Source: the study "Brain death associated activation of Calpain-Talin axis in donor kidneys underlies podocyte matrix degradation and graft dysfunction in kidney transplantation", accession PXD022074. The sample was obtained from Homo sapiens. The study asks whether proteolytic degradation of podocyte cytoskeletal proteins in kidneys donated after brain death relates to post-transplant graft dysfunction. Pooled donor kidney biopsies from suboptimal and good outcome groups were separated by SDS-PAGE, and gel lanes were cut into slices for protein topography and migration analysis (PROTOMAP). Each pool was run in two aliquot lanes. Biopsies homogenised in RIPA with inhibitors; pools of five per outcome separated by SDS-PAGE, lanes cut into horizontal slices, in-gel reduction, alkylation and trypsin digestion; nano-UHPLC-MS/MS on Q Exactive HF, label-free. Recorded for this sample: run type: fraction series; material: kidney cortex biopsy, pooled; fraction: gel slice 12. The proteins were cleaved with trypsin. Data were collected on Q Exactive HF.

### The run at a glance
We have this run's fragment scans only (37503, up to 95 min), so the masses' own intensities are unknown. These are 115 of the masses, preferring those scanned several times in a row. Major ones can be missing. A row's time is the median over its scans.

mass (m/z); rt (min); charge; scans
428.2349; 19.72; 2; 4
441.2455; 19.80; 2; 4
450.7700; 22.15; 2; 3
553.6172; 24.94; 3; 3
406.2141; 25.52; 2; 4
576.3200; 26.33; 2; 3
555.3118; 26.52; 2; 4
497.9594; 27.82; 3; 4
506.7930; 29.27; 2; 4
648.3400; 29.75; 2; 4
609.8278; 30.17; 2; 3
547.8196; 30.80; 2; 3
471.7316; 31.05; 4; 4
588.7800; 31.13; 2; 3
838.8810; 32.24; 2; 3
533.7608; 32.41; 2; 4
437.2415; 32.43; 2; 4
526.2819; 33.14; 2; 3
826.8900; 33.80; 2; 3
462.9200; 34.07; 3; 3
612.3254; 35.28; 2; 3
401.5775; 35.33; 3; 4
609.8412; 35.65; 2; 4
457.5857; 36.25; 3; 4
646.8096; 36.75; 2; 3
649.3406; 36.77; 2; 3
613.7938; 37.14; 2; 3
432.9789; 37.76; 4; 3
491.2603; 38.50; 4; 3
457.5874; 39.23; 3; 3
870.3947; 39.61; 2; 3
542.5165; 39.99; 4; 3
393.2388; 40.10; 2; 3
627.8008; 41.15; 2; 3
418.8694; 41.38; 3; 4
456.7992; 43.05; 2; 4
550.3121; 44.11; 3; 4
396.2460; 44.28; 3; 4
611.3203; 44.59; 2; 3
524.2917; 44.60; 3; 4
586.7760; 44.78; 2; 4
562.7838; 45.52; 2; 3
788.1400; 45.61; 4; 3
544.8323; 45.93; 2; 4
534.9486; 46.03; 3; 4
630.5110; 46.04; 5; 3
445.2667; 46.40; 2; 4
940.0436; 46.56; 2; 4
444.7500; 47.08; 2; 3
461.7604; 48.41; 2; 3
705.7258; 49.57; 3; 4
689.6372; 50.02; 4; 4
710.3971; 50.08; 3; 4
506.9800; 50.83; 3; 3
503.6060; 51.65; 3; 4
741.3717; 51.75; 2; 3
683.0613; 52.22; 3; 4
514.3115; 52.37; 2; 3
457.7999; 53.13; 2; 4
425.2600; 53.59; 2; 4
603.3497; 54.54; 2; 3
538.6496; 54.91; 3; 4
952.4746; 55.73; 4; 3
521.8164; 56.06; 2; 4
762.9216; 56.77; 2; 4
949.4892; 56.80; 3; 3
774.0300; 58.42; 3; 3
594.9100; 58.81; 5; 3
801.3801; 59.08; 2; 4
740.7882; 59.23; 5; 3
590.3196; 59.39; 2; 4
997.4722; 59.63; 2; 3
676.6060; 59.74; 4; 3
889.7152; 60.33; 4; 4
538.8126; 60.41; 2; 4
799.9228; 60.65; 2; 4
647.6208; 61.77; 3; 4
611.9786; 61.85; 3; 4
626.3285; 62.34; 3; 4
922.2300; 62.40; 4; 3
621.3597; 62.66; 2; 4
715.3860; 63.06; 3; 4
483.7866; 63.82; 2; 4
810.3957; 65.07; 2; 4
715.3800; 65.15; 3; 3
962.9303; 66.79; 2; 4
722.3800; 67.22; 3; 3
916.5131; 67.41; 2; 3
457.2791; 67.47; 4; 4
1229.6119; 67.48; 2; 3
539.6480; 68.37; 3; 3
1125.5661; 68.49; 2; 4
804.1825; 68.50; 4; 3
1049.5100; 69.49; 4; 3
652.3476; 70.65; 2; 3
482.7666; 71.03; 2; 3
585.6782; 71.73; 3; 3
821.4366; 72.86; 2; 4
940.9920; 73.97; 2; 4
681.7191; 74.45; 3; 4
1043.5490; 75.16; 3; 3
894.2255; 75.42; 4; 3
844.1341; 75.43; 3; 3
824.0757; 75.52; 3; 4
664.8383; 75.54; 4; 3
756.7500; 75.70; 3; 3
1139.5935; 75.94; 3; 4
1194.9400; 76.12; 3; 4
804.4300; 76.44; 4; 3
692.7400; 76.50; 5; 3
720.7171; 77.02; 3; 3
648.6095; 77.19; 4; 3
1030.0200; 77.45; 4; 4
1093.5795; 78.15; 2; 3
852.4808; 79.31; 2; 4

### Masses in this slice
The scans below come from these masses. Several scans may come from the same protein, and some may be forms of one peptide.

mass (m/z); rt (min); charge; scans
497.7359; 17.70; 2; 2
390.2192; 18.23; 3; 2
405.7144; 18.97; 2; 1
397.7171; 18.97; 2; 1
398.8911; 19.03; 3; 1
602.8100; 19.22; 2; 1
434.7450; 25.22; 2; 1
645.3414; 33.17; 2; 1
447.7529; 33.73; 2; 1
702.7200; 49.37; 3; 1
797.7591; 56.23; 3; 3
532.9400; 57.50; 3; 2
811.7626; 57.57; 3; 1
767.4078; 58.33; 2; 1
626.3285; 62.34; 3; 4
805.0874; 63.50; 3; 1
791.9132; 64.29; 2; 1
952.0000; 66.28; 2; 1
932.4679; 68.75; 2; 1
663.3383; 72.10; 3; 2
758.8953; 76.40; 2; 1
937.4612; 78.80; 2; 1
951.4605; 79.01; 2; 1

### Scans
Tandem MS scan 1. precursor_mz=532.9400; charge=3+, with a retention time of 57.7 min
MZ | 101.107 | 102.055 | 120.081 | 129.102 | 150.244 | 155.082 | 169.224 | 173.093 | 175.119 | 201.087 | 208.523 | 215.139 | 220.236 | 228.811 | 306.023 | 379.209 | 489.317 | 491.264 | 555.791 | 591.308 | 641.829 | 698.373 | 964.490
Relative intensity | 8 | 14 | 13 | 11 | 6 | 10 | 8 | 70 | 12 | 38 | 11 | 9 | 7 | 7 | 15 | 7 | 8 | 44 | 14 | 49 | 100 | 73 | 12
Fragment matches: 175.12 y1, 379.21 y3, 491.26 y8^2+, 555.79 y9^2+, 591.31 y10^2+, 641.83 y11^2+, 698.37 y12^2+, 201.09 b2, 964.49 y8-NH3, 173.09 a2, 215.14 int(IT), 102.06 imm. E, 120.08 imm. F
Putative IDs:
1. AEITAEGFLREFGR picked at isotope +1 - secure
From: Acyl-CoA dehydrogenase family member 10 (ACAD10, Q6JQN1)

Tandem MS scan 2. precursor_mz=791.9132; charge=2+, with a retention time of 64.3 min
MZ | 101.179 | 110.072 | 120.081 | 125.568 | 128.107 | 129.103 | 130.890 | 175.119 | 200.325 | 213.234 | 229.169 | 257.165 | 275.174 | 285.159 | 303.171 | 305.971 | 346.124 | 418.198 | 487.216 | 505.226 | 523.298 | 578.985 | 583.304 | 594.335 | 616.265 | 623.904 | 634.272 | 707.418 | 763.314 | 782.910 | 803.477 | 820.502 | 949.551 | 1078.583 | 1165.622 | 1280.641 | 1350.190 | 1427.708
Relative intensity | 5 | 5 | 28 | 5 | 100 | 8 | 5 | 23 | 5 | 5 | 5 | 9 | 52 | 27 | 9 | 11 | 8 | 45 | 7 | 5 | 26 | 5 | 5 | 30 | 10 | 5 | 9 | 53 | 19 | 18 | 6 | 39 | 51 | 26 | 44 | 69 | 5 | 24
Fragment matches: 175.12 y1, 523.30 y4, 594.34 y5, 707.42 y6, 820.50 y7, 949.55 y8, 1078.58 y9, 1165.62 y10, 583.30 y10^2+, 1280.64 y11, 1427.71 y12, 303.17 b2, 418.20 b3, 505.23 b4, 634.27 b5, 763.31 b6, 803.48 y7-NH3, 285.16 b2-H2O, 487.22 b4-H2O, 616.27 b5-H2O, 128.11 a1, 275.17 a2, 782.91 precursor-H2O^2+, 346.12 int(SEE), 120.08 imm. F
Putative IDs:
1. (ac)-IFDSEEILAGYKR - probable
From: Asparagine--tRNA ligase, cytoplasmic (NARS1, O43776)

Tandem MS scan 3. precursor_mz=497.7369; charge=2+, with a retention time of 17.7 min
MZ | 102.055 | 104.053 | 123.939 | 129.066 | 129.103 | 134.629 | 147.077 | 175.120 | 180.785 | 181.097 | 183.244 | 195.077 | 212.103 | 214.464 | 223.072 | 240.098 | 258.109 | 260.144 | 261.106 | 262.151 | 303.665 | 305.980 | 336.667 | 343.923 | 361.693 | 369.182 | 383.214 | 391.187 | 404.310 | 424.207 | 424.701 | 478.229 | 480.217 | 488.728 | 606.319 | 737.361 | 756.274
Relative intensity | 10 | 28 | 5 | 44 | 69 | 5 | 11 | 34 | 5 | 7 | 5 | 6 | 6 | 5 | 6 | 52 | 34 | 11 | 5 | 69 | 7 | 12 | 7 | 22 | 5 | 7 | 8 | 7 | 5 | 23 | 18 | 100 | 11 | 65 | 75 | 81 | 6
Fragment matches: 175.12 y1, 262.15 y2, 391.19 y3, 478.23 y4, 606.32 y5, 303.67 y5^2+, 737.36 y6, 369.18 y6^2+, 258.11 b2, 424.21 y7-H2O^2+, 424.70 y7-NH3^2+, 240.10 b2-H2O, 102.06 a1, 488.73 precursor-H2O^2+, 260.14 int(MK), 104.05 imm. M
Putative IDs:
1. EQMKSESR - secure
From: Asparagine--tRNA ligase, cytoplasmic (NARS1, O43776)

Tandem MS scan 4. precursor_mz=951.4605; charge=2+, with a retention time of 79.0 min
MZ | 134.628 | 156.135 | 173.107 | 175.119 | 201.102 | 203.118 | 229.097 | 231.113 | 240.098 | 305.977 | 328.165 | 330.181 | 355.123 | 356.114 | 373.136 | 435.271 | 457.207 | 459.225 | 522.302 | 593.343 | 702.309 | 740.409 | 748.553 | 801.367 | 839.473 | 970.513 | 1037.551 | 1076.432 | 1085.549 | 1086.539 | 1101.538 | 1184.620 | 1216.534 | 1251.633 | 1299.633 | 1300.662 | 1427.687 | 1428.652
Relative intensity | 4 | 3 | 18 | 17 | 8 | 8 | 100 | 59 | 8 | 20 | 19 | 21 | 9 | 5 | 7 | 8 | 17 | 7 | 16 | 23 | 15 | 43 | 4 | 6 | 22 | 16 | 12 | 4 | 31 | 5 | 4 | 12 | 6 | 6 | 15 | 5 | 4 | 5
Fragment matches: 175.12 y1, 435.27 y3, 522.30 y4, 593.34 y5, 740.41 y6, 839.47 y7, 1101.54 y9, 231.11 b2, 330.18 b3, 459.23 b4, 702.31 b6, 1251.63 y11-CH4SO, 203.12 a2, 355.12 int(EQD-H2O), 373.14 int(EQD)
Putative IDs:
1. (+26)-FGVEQDVDM(ox)VFASFIR - probable
From: Pyruvate kinase PKM (PKM, P14618)

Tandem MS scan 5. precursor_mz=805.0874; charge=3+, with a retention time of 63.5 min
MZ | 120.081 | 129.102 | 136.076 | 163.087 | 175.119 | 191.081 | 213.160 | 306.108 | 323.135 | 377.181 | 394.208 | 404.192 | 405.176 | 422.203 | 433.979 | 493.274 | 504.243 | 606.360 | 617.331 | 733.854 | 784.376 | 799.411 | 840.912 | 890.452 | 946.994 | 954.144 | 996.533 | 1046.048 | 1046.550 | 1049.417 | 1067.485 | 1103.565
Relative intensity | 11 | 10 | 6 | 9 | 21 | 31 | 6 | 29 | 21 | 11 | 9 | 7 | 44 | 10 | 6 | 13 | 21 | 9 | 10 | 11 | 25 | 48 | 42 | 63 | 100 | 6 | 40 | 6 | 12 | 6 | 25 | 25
Fragment matches: 175.12 y1, 1067.49 y10, 733.85 y13^2+, 784.38 y14^2+, 840.91 y15^2+, 890.45 y16^2+, 996.53 y18^2+, 1046.05 y19^2+, 323.14 b3, 422.20 b4, 946.99 b18^2+, 306.11 b3-NH3, 404.19 b4-H2O, 405.18 b4-NH3, 504.24 b5-NH3, 617.33 b6-NH3, 394.21 a4, 799.41 precursor-NH3^3+, 213.16 int(VI), 120.08 imm. F, 1046.55 y19^2+ M+1
Putative IDs:
1. KGDVVIVLTGWRPGSGFTNTMR plus a sodium ion in place of a proton (+21.982 Da), site not determined - uncertain
From: Pyruvate kinase PKM (PKM, P14618), if the peptide is right

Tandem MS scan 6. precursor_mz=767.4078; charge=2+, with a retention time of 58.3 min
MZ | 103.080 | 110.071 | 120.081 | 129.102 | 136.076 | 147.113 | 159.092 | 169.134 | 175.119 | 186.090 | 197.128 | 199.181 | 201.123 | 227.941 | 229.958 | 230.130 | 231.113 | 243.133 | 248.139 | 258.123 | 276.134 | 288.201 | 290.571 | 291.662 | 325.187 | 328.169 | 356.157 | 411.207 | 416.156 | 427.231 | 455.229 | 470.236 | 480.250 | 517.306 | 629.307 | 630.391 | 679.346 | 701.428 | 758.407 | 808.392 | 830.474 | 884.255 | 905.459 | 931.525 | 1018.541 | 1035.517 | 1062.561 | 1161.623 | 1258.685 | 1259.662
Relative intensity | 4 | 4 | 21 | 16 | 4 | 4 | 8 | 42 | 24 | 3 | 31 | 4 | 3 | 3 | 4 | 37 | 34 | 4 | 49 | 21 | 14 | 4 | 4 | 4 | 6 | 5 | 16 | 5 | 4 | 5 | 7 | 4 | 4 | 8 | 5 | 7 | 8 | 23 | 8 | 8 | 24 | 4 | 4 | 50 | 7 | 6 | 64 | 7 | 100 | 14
Fragment matches: 175.12 y1, 288.20 y2, 517.31 y4, 630.39 y5, 701.43 y6, 830.47 y7, 931.53 y8, 1062.56 y9, 1161.62 y10, 1258.69 y11, 276.13 b2, 258.12 b2-H2O, 356.16 b3-NH3, 455.23 b4-NH3, 248.14 a2, 758.41 precursor-H2O^2+, 169.13 int(PV-CO), 197.13 int(PV), 328.17 int(PVM), 120.08 imm. F
Putative IDs:
1. QFPVMTEAITQIR - secure
From: Acyl-CoA dehydrogenase family member 10 (ACAD10, Q6JQN1)

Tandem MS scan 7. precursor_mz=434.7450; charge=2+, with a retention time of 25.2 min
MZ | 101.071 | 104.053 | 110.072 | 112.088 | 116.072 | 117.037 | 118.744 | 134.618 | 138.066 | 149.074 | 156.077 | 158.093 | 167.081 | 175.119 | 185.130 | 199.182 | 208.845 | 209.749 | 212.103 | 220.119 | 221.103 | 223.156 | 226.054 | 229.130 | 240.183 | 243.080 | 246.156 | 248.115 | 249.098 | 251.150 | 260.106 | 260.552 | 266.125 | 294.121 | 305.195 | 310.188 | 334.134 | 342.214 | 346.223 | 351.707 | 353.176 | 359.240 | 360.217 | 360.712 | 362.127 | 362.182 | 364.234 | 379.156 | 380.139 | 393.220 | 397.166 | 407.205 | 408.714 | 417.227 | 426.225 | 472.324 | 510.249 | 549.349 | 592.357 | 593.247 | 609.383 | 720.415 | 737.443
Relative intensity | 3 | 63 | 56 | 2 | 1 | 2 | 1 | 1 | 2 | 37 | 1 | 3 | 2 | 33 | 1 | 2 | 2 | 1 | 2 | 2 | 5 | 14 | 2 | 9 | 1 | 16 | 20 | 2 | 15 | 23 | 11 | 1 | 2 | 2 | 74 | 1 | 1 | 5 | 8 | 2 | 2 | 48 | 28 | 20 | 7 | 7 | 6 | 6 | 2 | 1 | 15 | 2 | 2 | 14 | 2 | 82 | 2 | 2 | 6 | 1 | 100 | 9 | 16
Fragment matches: 175.12 y1, 246.16 y2, 359.24 y3, 472.32 y4, 609.38 y5, 305.20 y5^2+, 737.44 y6, 260.11 b2, 397.17 b3, 510.25 b4, 158.09 y1-NH3, 229.13 y2-NH3, 342.21 y3-NH3, 592.36 y5-NH3, 720.42 y6-NH3, 360.71 y6-NH3^2+, 243.08 b2-NH3, 379.16 b3-H2O, 380.14 b3-NH3, 185.13 int(IA), 223.16 int(HL-CO), 251.15 int(HL), 266.13 int(QH), 364.23 int(HLI), 101.07 imm. Q, 104.05 imm. M, 110.07 imm. H, 112.09 imm. R-NH3
Putative IDs:
1. MQHLIAR - secure
From: Pyruvate kinase PKM (PKM, P14618)

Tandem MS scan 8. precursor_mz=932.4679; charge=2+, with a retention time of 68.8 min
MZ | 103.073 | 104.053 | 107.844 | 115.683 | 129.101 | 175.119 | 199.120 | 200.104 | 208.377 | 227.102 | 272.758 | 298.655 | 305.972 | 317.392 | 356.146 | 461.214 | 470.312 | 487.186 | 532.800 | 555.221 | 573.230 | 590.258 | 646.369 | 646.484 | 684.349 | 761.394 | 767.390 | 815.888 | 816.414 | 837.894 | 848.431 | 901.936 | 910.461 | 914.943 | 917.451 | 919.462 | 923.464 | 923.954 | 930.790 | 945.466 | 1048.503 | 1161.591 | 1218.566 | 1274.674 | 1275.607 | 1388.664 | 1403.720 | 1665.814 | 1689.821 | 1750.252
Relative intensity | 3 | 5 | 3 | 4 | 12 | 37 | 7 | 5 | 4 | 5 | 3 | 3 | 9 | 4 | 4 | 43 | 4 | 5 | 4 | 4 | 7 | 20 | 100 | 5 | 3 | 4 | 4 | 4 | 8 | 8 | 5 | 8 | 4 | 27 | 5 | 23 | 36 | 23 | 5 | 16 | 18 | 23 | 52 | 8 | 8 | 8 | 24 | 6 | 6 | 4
Fragment matches: 175.12 y1, 646.37 y6, 761.39 y7, 848.43 y8, 919.46 y9, 1048.50 y10, 1161.59 y11, 1274.67 y12, 1403.72 y13, 1665.81 y15, 199.12 b1, 461.21 b3, 590.26 b4, 816.41 b6, 945.47 b7, 1218.57 b10, 1388.66 b12, 1689.82 b15, 573.23 b4-NH3, 923.46 precursor-H2O^2+, 923.95 precursor-NH3^2+, 104.05 imm. M
Putative IDs:
1. (ac)-RFDEILEASDGIMVAR - probable
From: Pyruvate kinase PKM (PKM, P14618)

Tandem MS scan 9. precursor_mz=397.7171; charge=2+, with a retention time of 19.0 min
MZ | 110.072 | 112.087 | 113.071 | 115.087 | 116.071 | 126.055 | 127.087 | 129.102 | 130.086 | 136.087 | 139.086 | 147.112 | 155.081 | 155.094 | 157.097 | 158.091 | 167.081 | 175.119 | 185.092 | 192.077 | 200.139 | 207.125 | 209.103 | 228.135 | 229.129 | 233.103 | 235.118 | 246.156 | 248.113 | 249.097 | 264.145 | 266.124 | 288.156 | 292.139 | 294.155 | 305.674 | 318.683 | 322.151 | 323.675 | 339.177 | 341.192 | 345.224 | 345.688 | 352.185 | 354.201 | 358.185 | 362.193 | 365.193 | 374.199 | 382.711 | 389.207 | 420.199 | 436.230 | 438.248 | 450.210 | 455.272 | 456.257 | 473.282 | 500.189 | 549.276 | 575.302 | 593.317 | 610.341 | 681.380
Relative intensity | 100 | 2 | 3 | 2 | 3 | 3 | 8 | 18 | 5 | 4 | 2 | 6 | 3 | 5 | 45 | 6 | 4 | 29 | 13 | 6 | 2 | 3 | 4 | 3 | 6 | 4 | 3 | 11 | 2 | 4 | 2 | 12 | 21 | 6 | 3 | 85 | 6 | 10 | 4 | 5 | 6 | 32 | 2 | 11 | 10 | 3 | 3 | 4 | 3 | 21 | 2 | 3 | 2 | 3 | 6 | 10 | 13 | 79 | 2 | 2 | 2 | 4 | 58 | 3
Fragment matches: 175.12 y1, 246.16 y2, 345.22 y3, 473.28 y4, 610.34 y5, 305.67 y5^2+, 681.38 y6, 341.19 y6^2+, 185.09 b2, 322.15 b3, 450.21 b4, 549.28 b5, 158.09 y1-NH3, 229.13 y2-NH3, 455.27 y4-H2O, 456.26 y4-NH3, 593.32 y5-NH3, 167.08 b2-H2O, 157.10 a2, 294.16 a3, 389.21 precursor-NH3^2+, 200.14 int(QV-CO), 209.10 int(AH), 228.14 int(QV), 266.12 int(HQ), 365.19 int(HQV), 436.23 int(AHQV), 110.07 imm. H, 112.09 imm. R-NH3
Putative IDs:
1. (+26)-SAHQVAR - probable
From: Pyruvate kinase PKM (PKM, P14618)

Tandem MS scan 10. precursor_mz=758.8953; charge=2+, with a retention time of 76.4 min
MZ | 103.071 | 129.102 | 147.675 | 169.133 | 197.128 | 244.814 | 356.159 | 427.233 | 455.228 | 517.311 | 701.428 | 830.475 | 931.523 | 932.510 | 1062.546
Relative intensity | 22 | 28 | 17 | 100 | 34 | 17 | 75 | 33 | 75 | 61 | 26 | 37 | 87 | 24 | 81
Against scan 6, the neutral mass is about 17.02 Da lighter. The peaks in common include scan 6's y4, y6, y7, y8 and y9.
Fragment matches: 517.31 y4, 701.43 y6, 830.48 y7, 931.52 y8, 1062.55 y9, 356.16 b3, 455.23 b4, 427.23 a4, 169.13 int(PV-CO), 197.13 int(PV)
Putative IDs:
1. (pyro)-QFPVMTEAITQIR - secure
From: Acyl-CoA dehydrogenase family member 10 (ACAD10, Q6JQN1)

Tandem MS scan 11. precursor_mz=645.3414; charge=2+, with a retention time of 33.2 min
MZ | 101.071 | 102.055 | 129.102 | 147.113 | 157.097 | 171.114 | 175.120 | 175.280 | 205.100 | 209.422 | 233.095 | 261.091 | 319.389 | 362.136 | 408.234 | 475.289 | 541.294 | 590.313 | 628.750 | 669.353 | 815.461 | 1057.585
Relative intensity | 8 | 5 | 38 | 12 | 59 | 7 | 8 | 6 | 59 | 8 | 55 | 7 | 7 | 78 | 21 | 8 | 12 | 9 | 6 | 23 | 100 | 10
Fragment matches: 147.11 y1, 475.29 y4, 590.31 y5, 815.46 y7, 408.23 y7^2+, 1057.59 y9, 233.10 b2, 362.14 b3, 129.10 y1-H2O, 205.10 a2, 261.09 int(ME), 541.29 int(PKDSL), 669.35 int(PKDSLQ), 101.07 imm. Q, 102.06 imm. E
Putative IDs:
1. TMEIPKDSLQK - secure
From: Acyl-CoA dehydrogenase family member 10 (ACAD10, Q6JQN1)

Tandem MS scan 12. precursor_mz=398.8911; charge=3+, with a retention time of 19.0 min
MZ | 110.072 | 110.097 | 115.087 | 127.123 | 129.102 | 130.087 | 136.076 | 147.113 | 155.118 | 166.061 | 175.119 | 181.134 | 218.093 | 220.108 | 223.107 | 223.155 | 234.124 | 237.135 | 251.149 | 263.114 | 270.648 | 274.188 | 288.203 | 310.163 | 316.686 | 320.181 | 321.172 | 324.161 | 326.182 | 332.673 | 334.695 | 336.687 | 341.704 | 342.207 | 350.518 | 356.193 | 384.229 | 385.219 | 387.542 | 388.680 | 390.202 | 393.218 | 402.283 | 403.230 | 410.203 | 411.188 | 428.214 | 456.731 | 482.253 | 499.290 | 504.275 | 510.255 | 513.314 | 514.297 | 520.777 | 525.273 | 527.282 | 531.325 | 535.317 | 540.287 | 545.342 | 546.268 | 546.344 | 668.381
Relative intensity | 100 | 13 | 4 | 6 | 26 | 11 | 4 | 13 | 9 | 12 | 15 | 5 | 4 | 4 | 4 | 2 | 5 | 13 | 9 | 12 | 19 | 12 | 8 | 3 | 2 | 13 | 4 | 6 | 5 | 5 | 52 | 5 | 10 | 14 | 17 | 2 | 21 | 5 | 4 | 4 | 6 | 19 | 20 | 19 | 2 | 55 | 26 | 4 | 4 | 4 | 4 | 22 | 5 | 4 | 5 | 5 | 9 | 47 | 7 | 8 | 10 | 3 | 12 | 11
Fragment matches: 147.11 y1, 402.28 y3, 531.33 y4, 668.38 y5, 334.70 y5^2+, 384.23 y6^2+, 520.78 y9^2+, 155.12 b1, 428.21 b4, 527.28 b5, 332.67 b6^2+, 129.10 y1-H2O, 130.09 y1-NH3, 513.31 y4-H2O, 514.30 y4-NH3, 326.18 y5-NH3^2+, 410.20 b4-H2O, 411.19 b4-NH3, 510.26 b5-NH3, 324.16 b6-NH3^2+, 388.68 b7-NH3^2+, 127.12 a1, 499.29 a5, 393.22 precursor-NH3^3+, 237.14 int(VH), 385.22 int(EVR), 110.07 imm. H
Putative IDs:
1. (+26)-KASDVHEVRK - probable
From: Pyruvate kinase PKM (PKM, P14618)

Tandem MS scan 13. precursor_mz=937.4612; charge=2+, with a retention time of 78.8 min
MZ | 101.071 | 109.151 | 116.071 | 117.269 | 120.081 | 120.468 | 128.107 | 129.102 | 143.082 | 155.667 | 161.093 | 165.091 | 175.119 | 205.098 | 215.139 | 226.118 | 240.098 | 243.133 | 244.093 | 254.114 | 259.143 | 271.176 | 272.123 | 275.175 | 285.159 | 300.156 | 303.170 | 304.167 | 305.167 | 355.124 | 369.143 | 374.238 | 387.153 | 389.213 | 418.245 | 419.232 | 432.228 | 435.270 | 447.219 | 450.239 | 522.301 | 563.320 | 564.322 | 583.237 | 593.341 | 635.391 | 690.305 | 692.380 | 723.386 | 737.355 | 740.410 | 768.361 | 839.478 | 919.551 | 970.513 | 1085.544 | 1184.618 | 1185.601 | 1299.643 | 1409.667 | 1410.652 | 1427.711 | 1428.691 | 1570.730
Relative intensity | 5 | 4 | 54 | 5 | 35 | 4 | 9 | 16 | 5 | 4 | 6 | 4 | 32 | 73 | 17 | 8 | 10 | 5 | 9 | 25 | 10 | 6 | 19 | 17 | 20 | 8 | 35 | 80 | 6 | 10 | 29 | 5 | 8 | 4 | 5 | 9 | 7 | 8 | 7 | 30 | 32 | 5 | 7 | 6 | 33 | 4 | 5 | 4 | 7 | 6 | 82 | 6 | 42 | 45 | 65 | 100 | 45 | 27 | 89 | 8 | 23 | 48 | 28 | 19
Relative to scan 4, the neutral mass is about 28.00 Da lighter. Shared peaks include scan 4's y1, y3, y4, y5, y6 and y7.
Fragment matches: 175.12 y1, 435.27 y3, 522.30 y4, 593.34 y5, 740.41 y6, 839.48 y7, 970.51 y8, 1085.54 y9, 1184.62 y10, 1299.64 y11, 1427.71 y12, 1570.73 y13, 205.10 b2, 304.17 b3, 447.22 b4, 690.31 b6, 271.18 y2-NH3, 418.25 y3-NH3, 723.39 y6-NH3, 1409.67 y12-H2O, 1410.65 y12-NH3, 419.23 a4, 215.14 int(VE(me)-CO), 243.13 int(VE(me)), 244.09 int(QD), 254.11 int(E(me)Q-H2O), 272.12 int(E(me)Q), 300.16 int(GVE(me)), 369.14 int(E(me)QD-H2O), 387.15 int(E(me)QD), 101.07 imm. Q, 120.08 imm. F
Putative IDs:
1. FGVE(me)QDVDMVFASFIR - probable
From: Pyruvate kinase PKM (PKM, P14618)

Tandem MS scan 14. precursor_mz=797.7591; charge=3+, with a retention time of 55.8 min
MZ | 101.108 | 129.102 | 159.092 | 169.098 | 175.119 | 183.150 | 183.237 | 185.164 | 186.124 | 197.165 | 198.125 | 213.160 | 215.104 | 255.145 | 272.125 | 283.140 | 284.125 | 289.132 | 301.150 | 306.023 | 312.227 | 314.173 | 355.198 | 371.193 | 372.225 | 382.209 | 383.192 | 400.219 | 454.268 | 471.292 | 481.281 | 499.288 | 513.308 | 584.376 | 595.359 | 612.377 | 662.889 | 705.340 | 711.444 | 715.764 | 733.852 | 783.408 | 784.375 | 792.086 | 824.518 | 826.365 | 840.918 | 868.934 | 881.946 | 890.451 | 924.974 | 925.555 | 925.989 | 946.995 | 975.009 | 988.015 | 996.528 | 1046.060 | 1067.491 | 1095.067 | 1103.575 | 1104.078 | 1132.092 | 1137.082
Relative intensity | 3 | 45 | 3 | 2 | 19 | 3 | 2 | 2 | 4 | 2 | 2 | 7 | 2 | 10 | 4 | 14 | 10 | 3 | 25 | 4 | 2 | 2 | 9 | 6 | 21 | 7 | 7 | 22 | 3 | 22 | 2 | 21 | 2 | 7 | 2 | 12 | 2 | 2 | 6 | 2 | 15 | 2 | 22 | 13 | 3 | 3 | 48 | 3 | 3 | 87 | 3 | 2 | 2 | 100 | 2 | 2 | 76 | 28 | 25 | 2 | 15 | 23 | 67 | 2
Fragment matches: 175.12 y1, 1067.49 y10, 705.34 y12^2+, 733.85 y13^2+, 784.38 y14^2+, 840.92 y15^2+, 890.45 y16^2+, 947.00 y17^2+, 996.53 y18^2+, 1046.06 y19^2+, 1103.58 y20^2+, 1132.09 y21^2+, 186.12 b2, 301.15 b3, 400.22 b4, 499.29 b5, 612.38 b6, 711.44 b7, 824.52 b8, 662.89 b12^2+, 289.13 y2-NH3, 881.95 y16-NH3^2+, 988.02 y18-NH3^2+, 1095.07 y20-NH3^2+, 169.10 b2-NH3, 283.14 b3-H2O, 284.13 b3-NH3, 382.21 b4-H2O, 383.19 b4-NH3, 481.28 b5-H2O, 101.11 a1, 372.23 a4, 471.29 a5, 584.38 a6, 792.09 precursor-NH3^3+, 185.16 int(VI-CO), 213.16 int(VI), 215.10 int(DV), 272.13 int(GDV), 312.23 int(VVI), 314.17 int(DVV), 371.19 int(GDVV), 159.09 imm. W, 1104.08 y20^2+ M+1
Putative IDs:
1. KGDVVIVLTGWRPGSGFTNTMR - secure
From: Pyruvate kinase PKM (PKM, P14618)

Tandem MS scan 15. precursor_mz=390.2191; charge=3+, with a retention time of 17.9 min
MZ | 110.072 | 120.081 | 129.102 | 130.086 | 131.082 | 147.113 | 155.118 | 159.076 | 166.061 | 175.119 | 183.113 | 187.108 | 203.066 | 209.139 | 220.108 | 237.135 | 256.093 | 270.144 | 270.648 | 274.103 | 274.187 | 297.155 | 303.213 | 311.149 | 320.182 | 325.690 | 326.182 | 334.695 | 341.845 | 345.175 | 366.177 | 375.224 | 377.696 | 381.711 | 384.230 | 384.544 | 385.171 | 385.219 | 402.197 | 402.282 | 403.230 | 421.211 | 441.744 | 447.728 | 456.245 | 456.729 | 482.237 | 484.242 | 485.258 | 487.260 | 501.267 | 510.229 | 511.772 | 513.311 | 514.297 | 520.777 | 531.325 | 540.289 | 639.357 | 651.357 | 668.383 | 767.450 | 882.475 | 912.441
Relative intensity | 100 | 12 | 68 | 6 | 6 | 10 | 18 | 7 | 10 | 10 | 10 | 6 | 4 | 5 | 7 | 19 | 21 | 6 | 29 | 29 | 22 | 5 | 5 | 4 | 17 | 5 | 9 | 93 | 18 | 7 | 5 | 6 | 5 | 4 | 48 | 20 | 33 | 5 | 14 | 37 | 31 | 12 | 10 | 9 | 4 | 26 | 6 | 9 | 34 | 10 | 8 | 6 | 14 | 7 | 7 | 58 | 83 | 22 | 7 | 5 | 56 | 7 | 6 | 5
Relative to scan 12, the neutral mass is about 26.02 Da lighter. The peaks in common include that scan's y1, y3, y4, y5, y5^2+, y6^2+ and y9^2+. Shifted by that mass: that scan's b4 to 402.20, b5 to 501.27.
Fragment matches: 147.11 y1, 303.21 y2, 402.28 y3, 531.33 y4, 668.38 y5, 334.70 y5^2+, 767.45 y6, 384.23 y6^2+, 882.48 y7, 441.74 y7^2+, 485.26 y8^2+, 520.78 y9^2+, 402.20 b4, 501.27 b5, 511.77 b9^2+, 129.10 y1-H2O, 130.09 y1-NH3, 513.31 y4-H2O, 514.30 y4-NH3, 651.36 y5-NH3, 325.69 y5-H2O^2+, 326.18 y5-NH3^2+, 375.22 y6-H2O^2+, 183.11 b2-NH3, 270.14 b3-NH3, 385.17 b4-NH3, 484.24 b5-NH3, 311.15 b6-NH3^2+, 384.54 precursor-NH3^3+, 131.08 int(AS-CO), 159.08 int(AS), 203.07 int(SD), 209.14 int(VH-CO), 237.14 int(VH), 256.09 int(ASD-H2O), 274.10 int(ASD), 366.18 int(VHE), 385.22 int(EVR), 110.07 imm. H
Putative IDs:
1. KASDVHEVRK - secure
From: Pyruvate kinase PKM (PKM, P14618)

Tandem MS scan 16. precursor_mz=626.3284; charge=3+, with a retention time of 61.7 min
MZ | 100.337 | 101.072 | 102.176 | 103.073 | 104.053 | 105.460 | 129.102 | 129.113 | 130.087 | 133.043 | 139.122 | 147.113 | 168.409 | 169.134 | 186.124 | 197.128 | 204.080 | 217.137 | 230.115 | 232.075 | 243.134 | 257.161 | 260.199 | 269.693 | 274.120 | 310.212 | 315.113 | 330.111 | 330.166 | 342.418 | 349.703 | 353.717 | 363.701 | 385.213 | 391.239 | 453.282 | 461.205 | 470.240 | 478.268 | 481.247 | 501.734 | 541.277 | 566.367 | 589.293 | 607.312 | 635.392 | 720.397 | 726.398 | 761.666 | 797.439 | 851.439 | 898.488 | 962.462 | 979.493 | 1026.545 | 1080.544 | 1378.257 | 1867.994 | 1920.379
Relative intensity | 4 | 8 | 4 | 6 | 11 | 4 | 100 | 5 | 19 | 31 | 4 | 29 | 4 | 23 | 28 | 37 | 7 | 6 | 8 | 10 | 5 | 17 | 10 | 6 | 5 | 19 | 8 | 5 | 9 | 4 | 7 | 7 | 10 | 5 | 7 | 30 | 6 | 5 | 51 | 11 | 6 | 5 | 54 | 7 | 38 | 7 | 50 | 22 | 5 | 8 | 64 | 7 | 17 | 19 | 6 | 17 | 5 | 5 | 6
Fragment matches: 147.11 y1, 260.20 y2, 391.24 y3, 478.27 y4, 607.31 y5, 720.40 y6, 851.44 y7, 979.49 y8, 1080.54 y9, 257.16 b3, 453.28 b5, 566.37 b6, 726.40 b7, 363.70 b7^2+, 797.44 b8, 898.49 b9, 1026.55 b10, 129.10 y1-H2O, 130.09 y1-NH3, 962.46 y8-NH3, 481.25 y8-H2O^2+, 101.07 a2, 169.13 int(PV-CO), 186.12 int(GK), 197.13 int(PV), 204.08 int(C(cam)A-CO), 230.12 int(TQ), 232.08 int(C(cam)A), 243.13 int(LE), 274.12 int(IC(cam)), 310.21 int(PVI), 330.17 int(LES), 461.21 int(MLES), 541.28 int(PVIC(cam)A), 104.05 imm. M, 133.04 imm. C(cam)
Putative IDs:
1. AGKPVIC(cam)ATQMLESMIK - secure
From: Pyruvate kinase PKM (PKM, P14618)

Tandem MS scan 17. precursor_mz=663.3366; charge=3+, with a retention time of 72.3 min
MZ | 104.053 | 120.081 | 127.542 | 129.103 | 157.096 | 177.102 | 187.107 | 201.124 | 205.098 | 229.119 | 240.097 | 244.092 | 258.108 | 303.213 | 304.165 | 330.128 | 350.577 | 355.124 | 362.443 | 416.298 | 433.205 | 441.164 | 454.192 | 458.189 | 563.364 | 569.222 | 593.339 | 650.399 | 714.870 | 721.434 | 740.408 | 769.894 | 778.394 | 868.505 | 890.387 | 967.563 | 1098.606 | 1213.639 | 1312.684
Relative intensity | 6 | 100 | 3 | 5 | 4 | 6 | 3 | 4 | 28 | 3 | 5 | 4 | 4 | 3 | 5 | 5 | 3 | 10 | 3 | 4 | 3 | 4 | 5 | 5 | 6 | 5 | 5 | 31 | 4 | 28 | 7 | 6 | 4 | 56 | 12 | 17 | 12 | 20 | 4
Fragment matches: 303.21 y2, 416.30 y3, 563.36 y4, 650.40 y5, 721.43 y6, 868.51 y7, 967.56 y8, 1098.61 y9, 1213.64 y10, 1312.68 y11, 778.39 y13^2+, 205.10 b2, 304.17 b3, 433.21 b4, 890.39 b8, 129.10 y1-H2O, 769.89 y13-NH3^2+, 177.10 a2, 157.10 int(GV), 201.12 int(VE-CO), 229.12 int(VE), 240.10 int(EQ-H2O), 244.09 int(QD), 258.11 int(EQ), 330.13 int(DVD), 458.19 int(QDVD), 104.05 imm. M, 120.08 imm. F
Putative IDs:
1. FGVEQDVDMVFASFIRK - secure
From: Pyruvate kinase PKM (PKM, P14618)

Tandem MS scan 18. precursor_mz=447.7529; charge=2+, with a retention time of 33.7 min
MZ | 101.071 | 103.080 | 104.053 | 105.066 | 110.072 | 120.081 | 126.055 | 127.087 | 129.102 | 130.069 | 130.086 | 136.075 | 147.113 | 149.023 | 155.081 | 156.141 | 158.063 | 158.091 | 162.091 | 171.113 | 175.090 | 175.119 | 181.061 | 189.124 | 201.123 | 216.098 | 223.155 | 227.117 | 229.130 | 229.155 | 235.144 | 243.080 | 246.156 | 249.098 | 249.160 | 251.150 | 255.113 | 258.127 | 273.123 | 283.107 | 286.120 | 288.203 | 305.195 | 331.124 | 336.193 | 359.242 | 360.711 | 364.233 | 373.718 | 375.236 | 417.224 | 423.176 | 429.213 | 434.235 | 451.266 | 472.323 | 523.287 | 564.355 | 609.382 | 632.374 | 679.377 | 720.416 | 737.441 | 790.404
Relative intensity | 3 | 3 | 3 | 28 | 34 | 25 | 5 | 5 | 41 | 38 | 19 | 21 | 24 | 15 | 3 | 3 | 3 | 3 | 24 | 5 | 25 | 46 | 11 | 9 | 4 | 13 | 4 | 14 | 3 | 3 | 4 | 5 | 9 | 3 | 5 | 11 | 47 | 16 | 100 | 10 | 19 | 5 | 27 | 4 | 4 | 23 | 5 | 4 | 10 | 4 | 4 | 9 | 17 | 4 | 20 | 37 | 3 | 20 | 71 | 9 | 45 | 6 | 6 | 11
Relative to scan 7, this peptide measures about 26.02 Da heavier. Shared peaks include scan 7's y1, y2, y3, y4, y5, y5^2+ and y6. Moved by the same mass: that scan's b2 to 286.12, b3 to 423.18.
Fragment matches: 175.12 y1, 246.16 y2, 359.24 y3, 472.32 y4, 609.38 y5, 305.20 y5^2+, 737.44 y6, 158.06 b1, 286.12 b2, 423.18 b3, 158.09 y1-NH3, 229.13 y2-NH3, 720.42 y6-NH3, 360.71 y6-NH3^2+, 130.07 a1, 258.13 a2, 364.23 int(HLI), 101.07 imm. Q, 104.05 imm. M, 110.07 imm. H
Putative IDs:
1. (+26)-MQHLIAR - favoured
From: Pyruvate kinase PKM (PKM, P14618), if the peptide is right

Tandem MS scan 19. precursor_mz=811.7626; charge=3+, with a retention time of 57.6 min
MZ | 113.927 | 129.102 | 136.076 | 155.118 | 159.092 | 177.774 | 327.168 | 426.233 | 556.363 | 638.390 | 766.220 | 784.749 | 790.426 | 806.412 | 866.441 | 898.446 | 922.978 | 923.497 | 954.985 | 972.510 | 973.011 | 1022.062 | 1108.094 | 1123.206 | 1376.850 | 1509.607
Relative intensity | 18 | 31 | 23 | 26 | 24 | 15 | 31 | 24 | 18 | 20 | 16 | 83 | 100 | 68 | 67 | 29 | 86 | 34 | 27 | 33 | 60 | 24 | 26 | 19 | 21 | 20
Fragment matches: 898.45 y16^2+, 954.99 y17^2+, 155.12 b1, 327.17 b3, 426.23 b4, 638.39 b6, 790.43 precursor-CH4SO^3+, 159.09 imm. W
Putative IDs:
1. (+26)-KGDVVIVLTGWRPGSGFTNTM(ox)R - outside chance
2. (+26)-KGDVVIVLTGWRP(ox)GSGFTNTMR - outside chance
The fragments leave the site open.
From: Pyruvate kinase PKM (PKM, P14618), if the peptide is right

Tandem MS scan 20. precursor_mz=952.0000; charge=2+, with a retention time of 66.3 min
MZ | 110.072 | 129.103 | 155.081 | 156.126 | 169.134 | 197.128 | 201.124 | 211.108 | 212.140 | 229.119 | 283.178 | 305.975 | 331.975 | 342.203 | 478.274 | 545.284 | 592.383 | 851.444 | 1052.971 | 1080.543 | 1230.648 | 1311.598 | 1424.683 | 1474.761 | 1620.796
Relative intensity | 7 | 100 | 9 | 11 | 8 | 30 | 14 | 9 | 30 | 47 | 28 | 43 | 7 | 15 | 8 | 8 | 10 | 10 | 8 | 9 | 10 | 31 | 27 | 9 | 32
Fragment matches: 478.27 y4, 851.44 y7, 1080.54 y9, 1311.60 y11, 1424.68 y12, 1620.80 y14, 155.08 b2, 283.18 b3, 592.38 b6, 129.10 y1-H2O
Putative IDs:
1. (+26)-AGKPVIC(cam)ATQMLESMIK - outside chance
From: Pyruvate kinase PKM (PKM, P14618), if the peptide is right

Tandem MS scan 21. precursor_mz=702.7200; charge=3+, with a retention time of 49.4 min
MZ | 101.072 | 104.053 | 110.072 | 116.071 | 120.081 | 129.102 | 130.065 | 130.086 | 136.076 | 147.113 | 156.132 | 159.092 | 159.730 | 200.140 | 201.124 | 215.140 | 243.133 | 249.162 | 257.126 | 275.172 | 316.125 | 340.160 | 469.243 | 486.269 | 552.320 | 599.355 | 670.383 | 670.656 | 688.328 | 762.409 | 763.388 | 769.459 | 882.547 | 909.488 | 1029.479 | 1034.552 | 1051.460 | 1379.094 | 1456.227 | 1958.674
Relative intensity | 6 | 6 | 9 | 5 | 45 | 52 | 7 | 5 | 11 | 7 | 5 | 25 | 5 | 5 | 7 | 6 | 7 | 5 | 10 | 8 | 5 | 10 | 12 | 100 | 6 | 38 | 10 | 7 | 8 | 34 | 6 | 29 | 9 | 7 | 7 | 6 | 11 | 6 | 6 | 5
Fragment matches: 147.11 y1, 275.17 y2, 486.27 y4, 762.41 y6, 909.49 y7, 200.14 b2, 599.36 b6, 670.38 b7, 769.46 b8, 882.55 b9, 129.10 y1-H2O, 130.09 y1-NH3, 469.24 y4-NH3, 201.12 int(LS), 316.13 int(SNN), 340.16 int(PNQ), 101.07 imm. Q, 120.08 imm. F, 136.08 imm. Y
Putative IDs:
1. AKGLQTAVLSNNFYLPNQK - secure
From: Acyl-CoA dehydrogenase family member 10 (ACAD10, Q6JQN1)

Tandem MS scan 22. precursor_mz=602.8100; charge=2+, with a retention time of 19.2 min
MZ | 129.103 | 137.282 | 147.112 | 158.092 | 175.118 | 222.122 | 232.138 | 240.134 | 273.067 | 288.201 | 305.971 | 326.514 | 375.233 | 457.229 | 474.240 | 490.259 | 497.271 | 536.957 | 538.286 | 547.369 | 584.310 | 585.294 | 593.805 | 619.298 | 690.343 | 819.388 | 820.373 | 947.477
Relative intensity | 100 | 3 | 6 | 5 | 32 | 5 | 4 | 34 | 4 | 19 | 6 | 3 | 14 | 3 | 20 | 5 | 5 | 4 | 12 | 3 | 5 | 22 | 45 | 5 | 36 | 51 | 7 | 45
Fragment matches: 175.12 y1, 288.20 y2, 375.23 y3, 490.26 y4, 619.30 y5, 690.34 y6, 819.39 y7, 947.48 y8, 474.24 y8^2+, 538.29 y9^2+, 158.09 y1-NH3, 240.13 b2-H2O, 497.27 b4-H2O, 593.81 precursor-H2O^2+
Putative IDs:
1. EKKEAEDSLR - secure
From: Asparagine--tRNA ligase, cytoplasmic (NARS1, O43776)

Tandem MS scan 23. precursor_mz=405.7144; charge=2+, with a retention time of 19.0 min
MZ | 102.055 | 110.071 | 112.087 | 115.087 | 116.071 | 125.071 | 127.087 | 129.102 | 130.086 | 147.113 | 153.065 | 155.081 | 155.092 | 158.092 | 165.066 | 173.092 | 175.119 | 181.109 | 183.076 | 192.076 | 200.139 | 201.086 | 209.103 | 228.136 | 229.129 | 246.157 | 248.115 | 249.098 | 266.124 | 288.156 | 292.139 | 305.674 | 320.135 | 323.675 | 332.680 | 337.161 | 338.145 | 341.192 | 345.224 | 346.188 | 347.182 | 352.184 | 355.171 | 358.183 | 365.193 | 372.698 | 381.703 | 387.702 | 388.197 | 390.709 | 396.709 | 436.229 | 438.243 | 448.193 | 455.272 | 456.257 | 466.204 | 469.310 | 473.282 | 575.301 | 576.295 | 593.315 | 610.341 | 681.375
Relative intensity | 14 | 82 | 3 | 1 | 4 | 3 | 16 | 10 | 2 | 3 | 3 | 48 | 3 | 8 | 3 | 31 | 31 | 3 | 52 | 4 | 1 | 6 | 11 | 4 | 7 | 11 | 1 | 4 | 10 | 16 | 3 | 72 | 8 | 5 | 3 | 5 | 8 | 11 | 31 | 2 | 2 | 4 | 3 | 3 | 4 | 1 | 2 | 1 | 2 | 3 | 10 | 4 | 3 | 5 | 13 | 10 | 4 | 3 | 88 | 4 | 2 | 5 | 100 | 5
Relative to scan 9, this peptide measures about 15.99 Da heavier. The peaks in common include that scan's y1, y2, y3, y4, y5, y5^2+, y6 and y6^2+. Shifted by that mass: scan 9's b2 to 201.09, b3 to 338.15, b4 to 466.20.
Fragment matches: 175.12 y1, 246.16 y2, 345.22 y3, 473.28 y4, 610.34 y5, 305.67 y5^2+, 681.38 y6, 341.19 y6^2+, 201.09 b2, 338.15 b3, 466.20 b4, 158.09 y1-NH3, 229.13 y2-NH3, 455.27 y4-H2O, 456.26 y4-NH3, 593.32 y5-NH3, 332.68 y6-NH3^2+, 183.08 b2-H2O, 320.14 b3-H2O, 448.19 b4-H2O, 102.06 a1, 173.09 a2, 396.71 precursor-H2O^2+, 181.11 int(AH-CO), 200.14 int(QV-CO), 209.10 int(AH), 228.14 int(QV), 266.12 int(HQ), 337.16 int(AHQ), 365.19 int(HQV), 436.23 int(AHQV), 110.07 imm. H, 112.09 imm. R-NH3
Putative IDs:
1. (ac)-SAHQVAR - probable
From: Pyruvate kinase PKM (PKM, P14618)

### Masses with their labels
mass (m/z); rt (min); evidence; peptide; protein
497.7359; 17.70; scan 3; EQMKSESR; NARS1
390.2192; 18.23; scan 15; KASDVHEVRK; PKM
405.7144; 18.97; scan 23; (ac)-SAHQVAR; PKM
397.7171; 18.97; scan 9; (+26)-SAHQVAR; PKM
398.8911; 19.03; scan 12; (+26)-KASDVHEVRK; PKM
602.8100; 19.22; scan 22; EKKEAEDSLR; NARS1
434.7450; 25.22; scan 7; MQHLIAR; PKM
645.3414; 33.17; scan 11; TMEIPKDSLQK; ACAD10
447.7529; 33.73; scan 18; (+26)-MQHLIAR (uncertain); PKM, if the peptide is right
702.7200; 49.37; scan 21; AKGLQTAVLSNNFYLPNQK; ACAD10
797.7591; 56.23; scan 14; KGDVVIVLTGWRPGSGFTNTMR; PKM
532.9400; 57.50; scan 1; AEITAEGFLREFGR picked at isotope +1; ACAD10
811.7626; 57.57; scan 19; (+26)-KGDVVIVLTGWRPGSGFTNTM(ox)R (only a guess); PKM, if the peptide is right
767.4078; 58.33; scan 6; QFPVMTEAITQIR; ACAD10
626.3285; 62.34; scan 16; AGKPVIC(cam)ATQMLESMIK; PKM
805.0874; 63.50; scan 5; KGDVVIVLTGWRPGSGFTNTMR with a sodium ion in place of a proton (+21.982 Da); the site is not settled (only a guess); PKM, if the peptide is right
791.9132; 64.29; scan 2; (ac)-IFDSEEILAGYKR; NARS1
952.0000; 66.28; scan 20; (+26)-AGKPVIC(cam)ATQMLESMIK (only a guess); PKM, if the peptide is right
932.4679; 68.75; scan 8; (ac)-RFDEILEASDGIMVAR; PKM
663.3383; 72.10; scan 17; FGVEQDVDMVFASFIRK; PKM
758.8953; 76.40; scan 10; (pyro)-QFPVMTEAITQIR; ACAD10
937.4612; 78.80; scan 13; FGVE(me)QDVDMVFASFIR; PKM
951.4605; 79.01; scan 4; (+26)-FGVEQDVDM(ox)VFASFIR; PKM

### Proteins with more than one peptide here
- Scans 1, 6, 10, 11 and 21: 4 peptides of Acyl-CoA dehydrogenase family member 10 (ACAD10, Q6JQN1). These scans cover residues 94-107, 134-165 and 262-272 of its 1059 residues.
- Scans 2, 3 and 22: 3 peptides of Asparagine--tRNA ligase, cytoplasmic (NARS1, O43776). These scans cover residues 73-90 and 479-491 of its 548 residues.
- Scans 4, 7, 8, 9, 12, 13, 14, 15, 16, 17 and 23: 8 peptides of Pyruvate kinase PKM (PKM, P14618). These scans cover residues 231-256, 279-294, 320-336, 377-383, 437-443 and 505-526 of its 531 residues. Scans 5, 18, 19 and 20 may belong here too.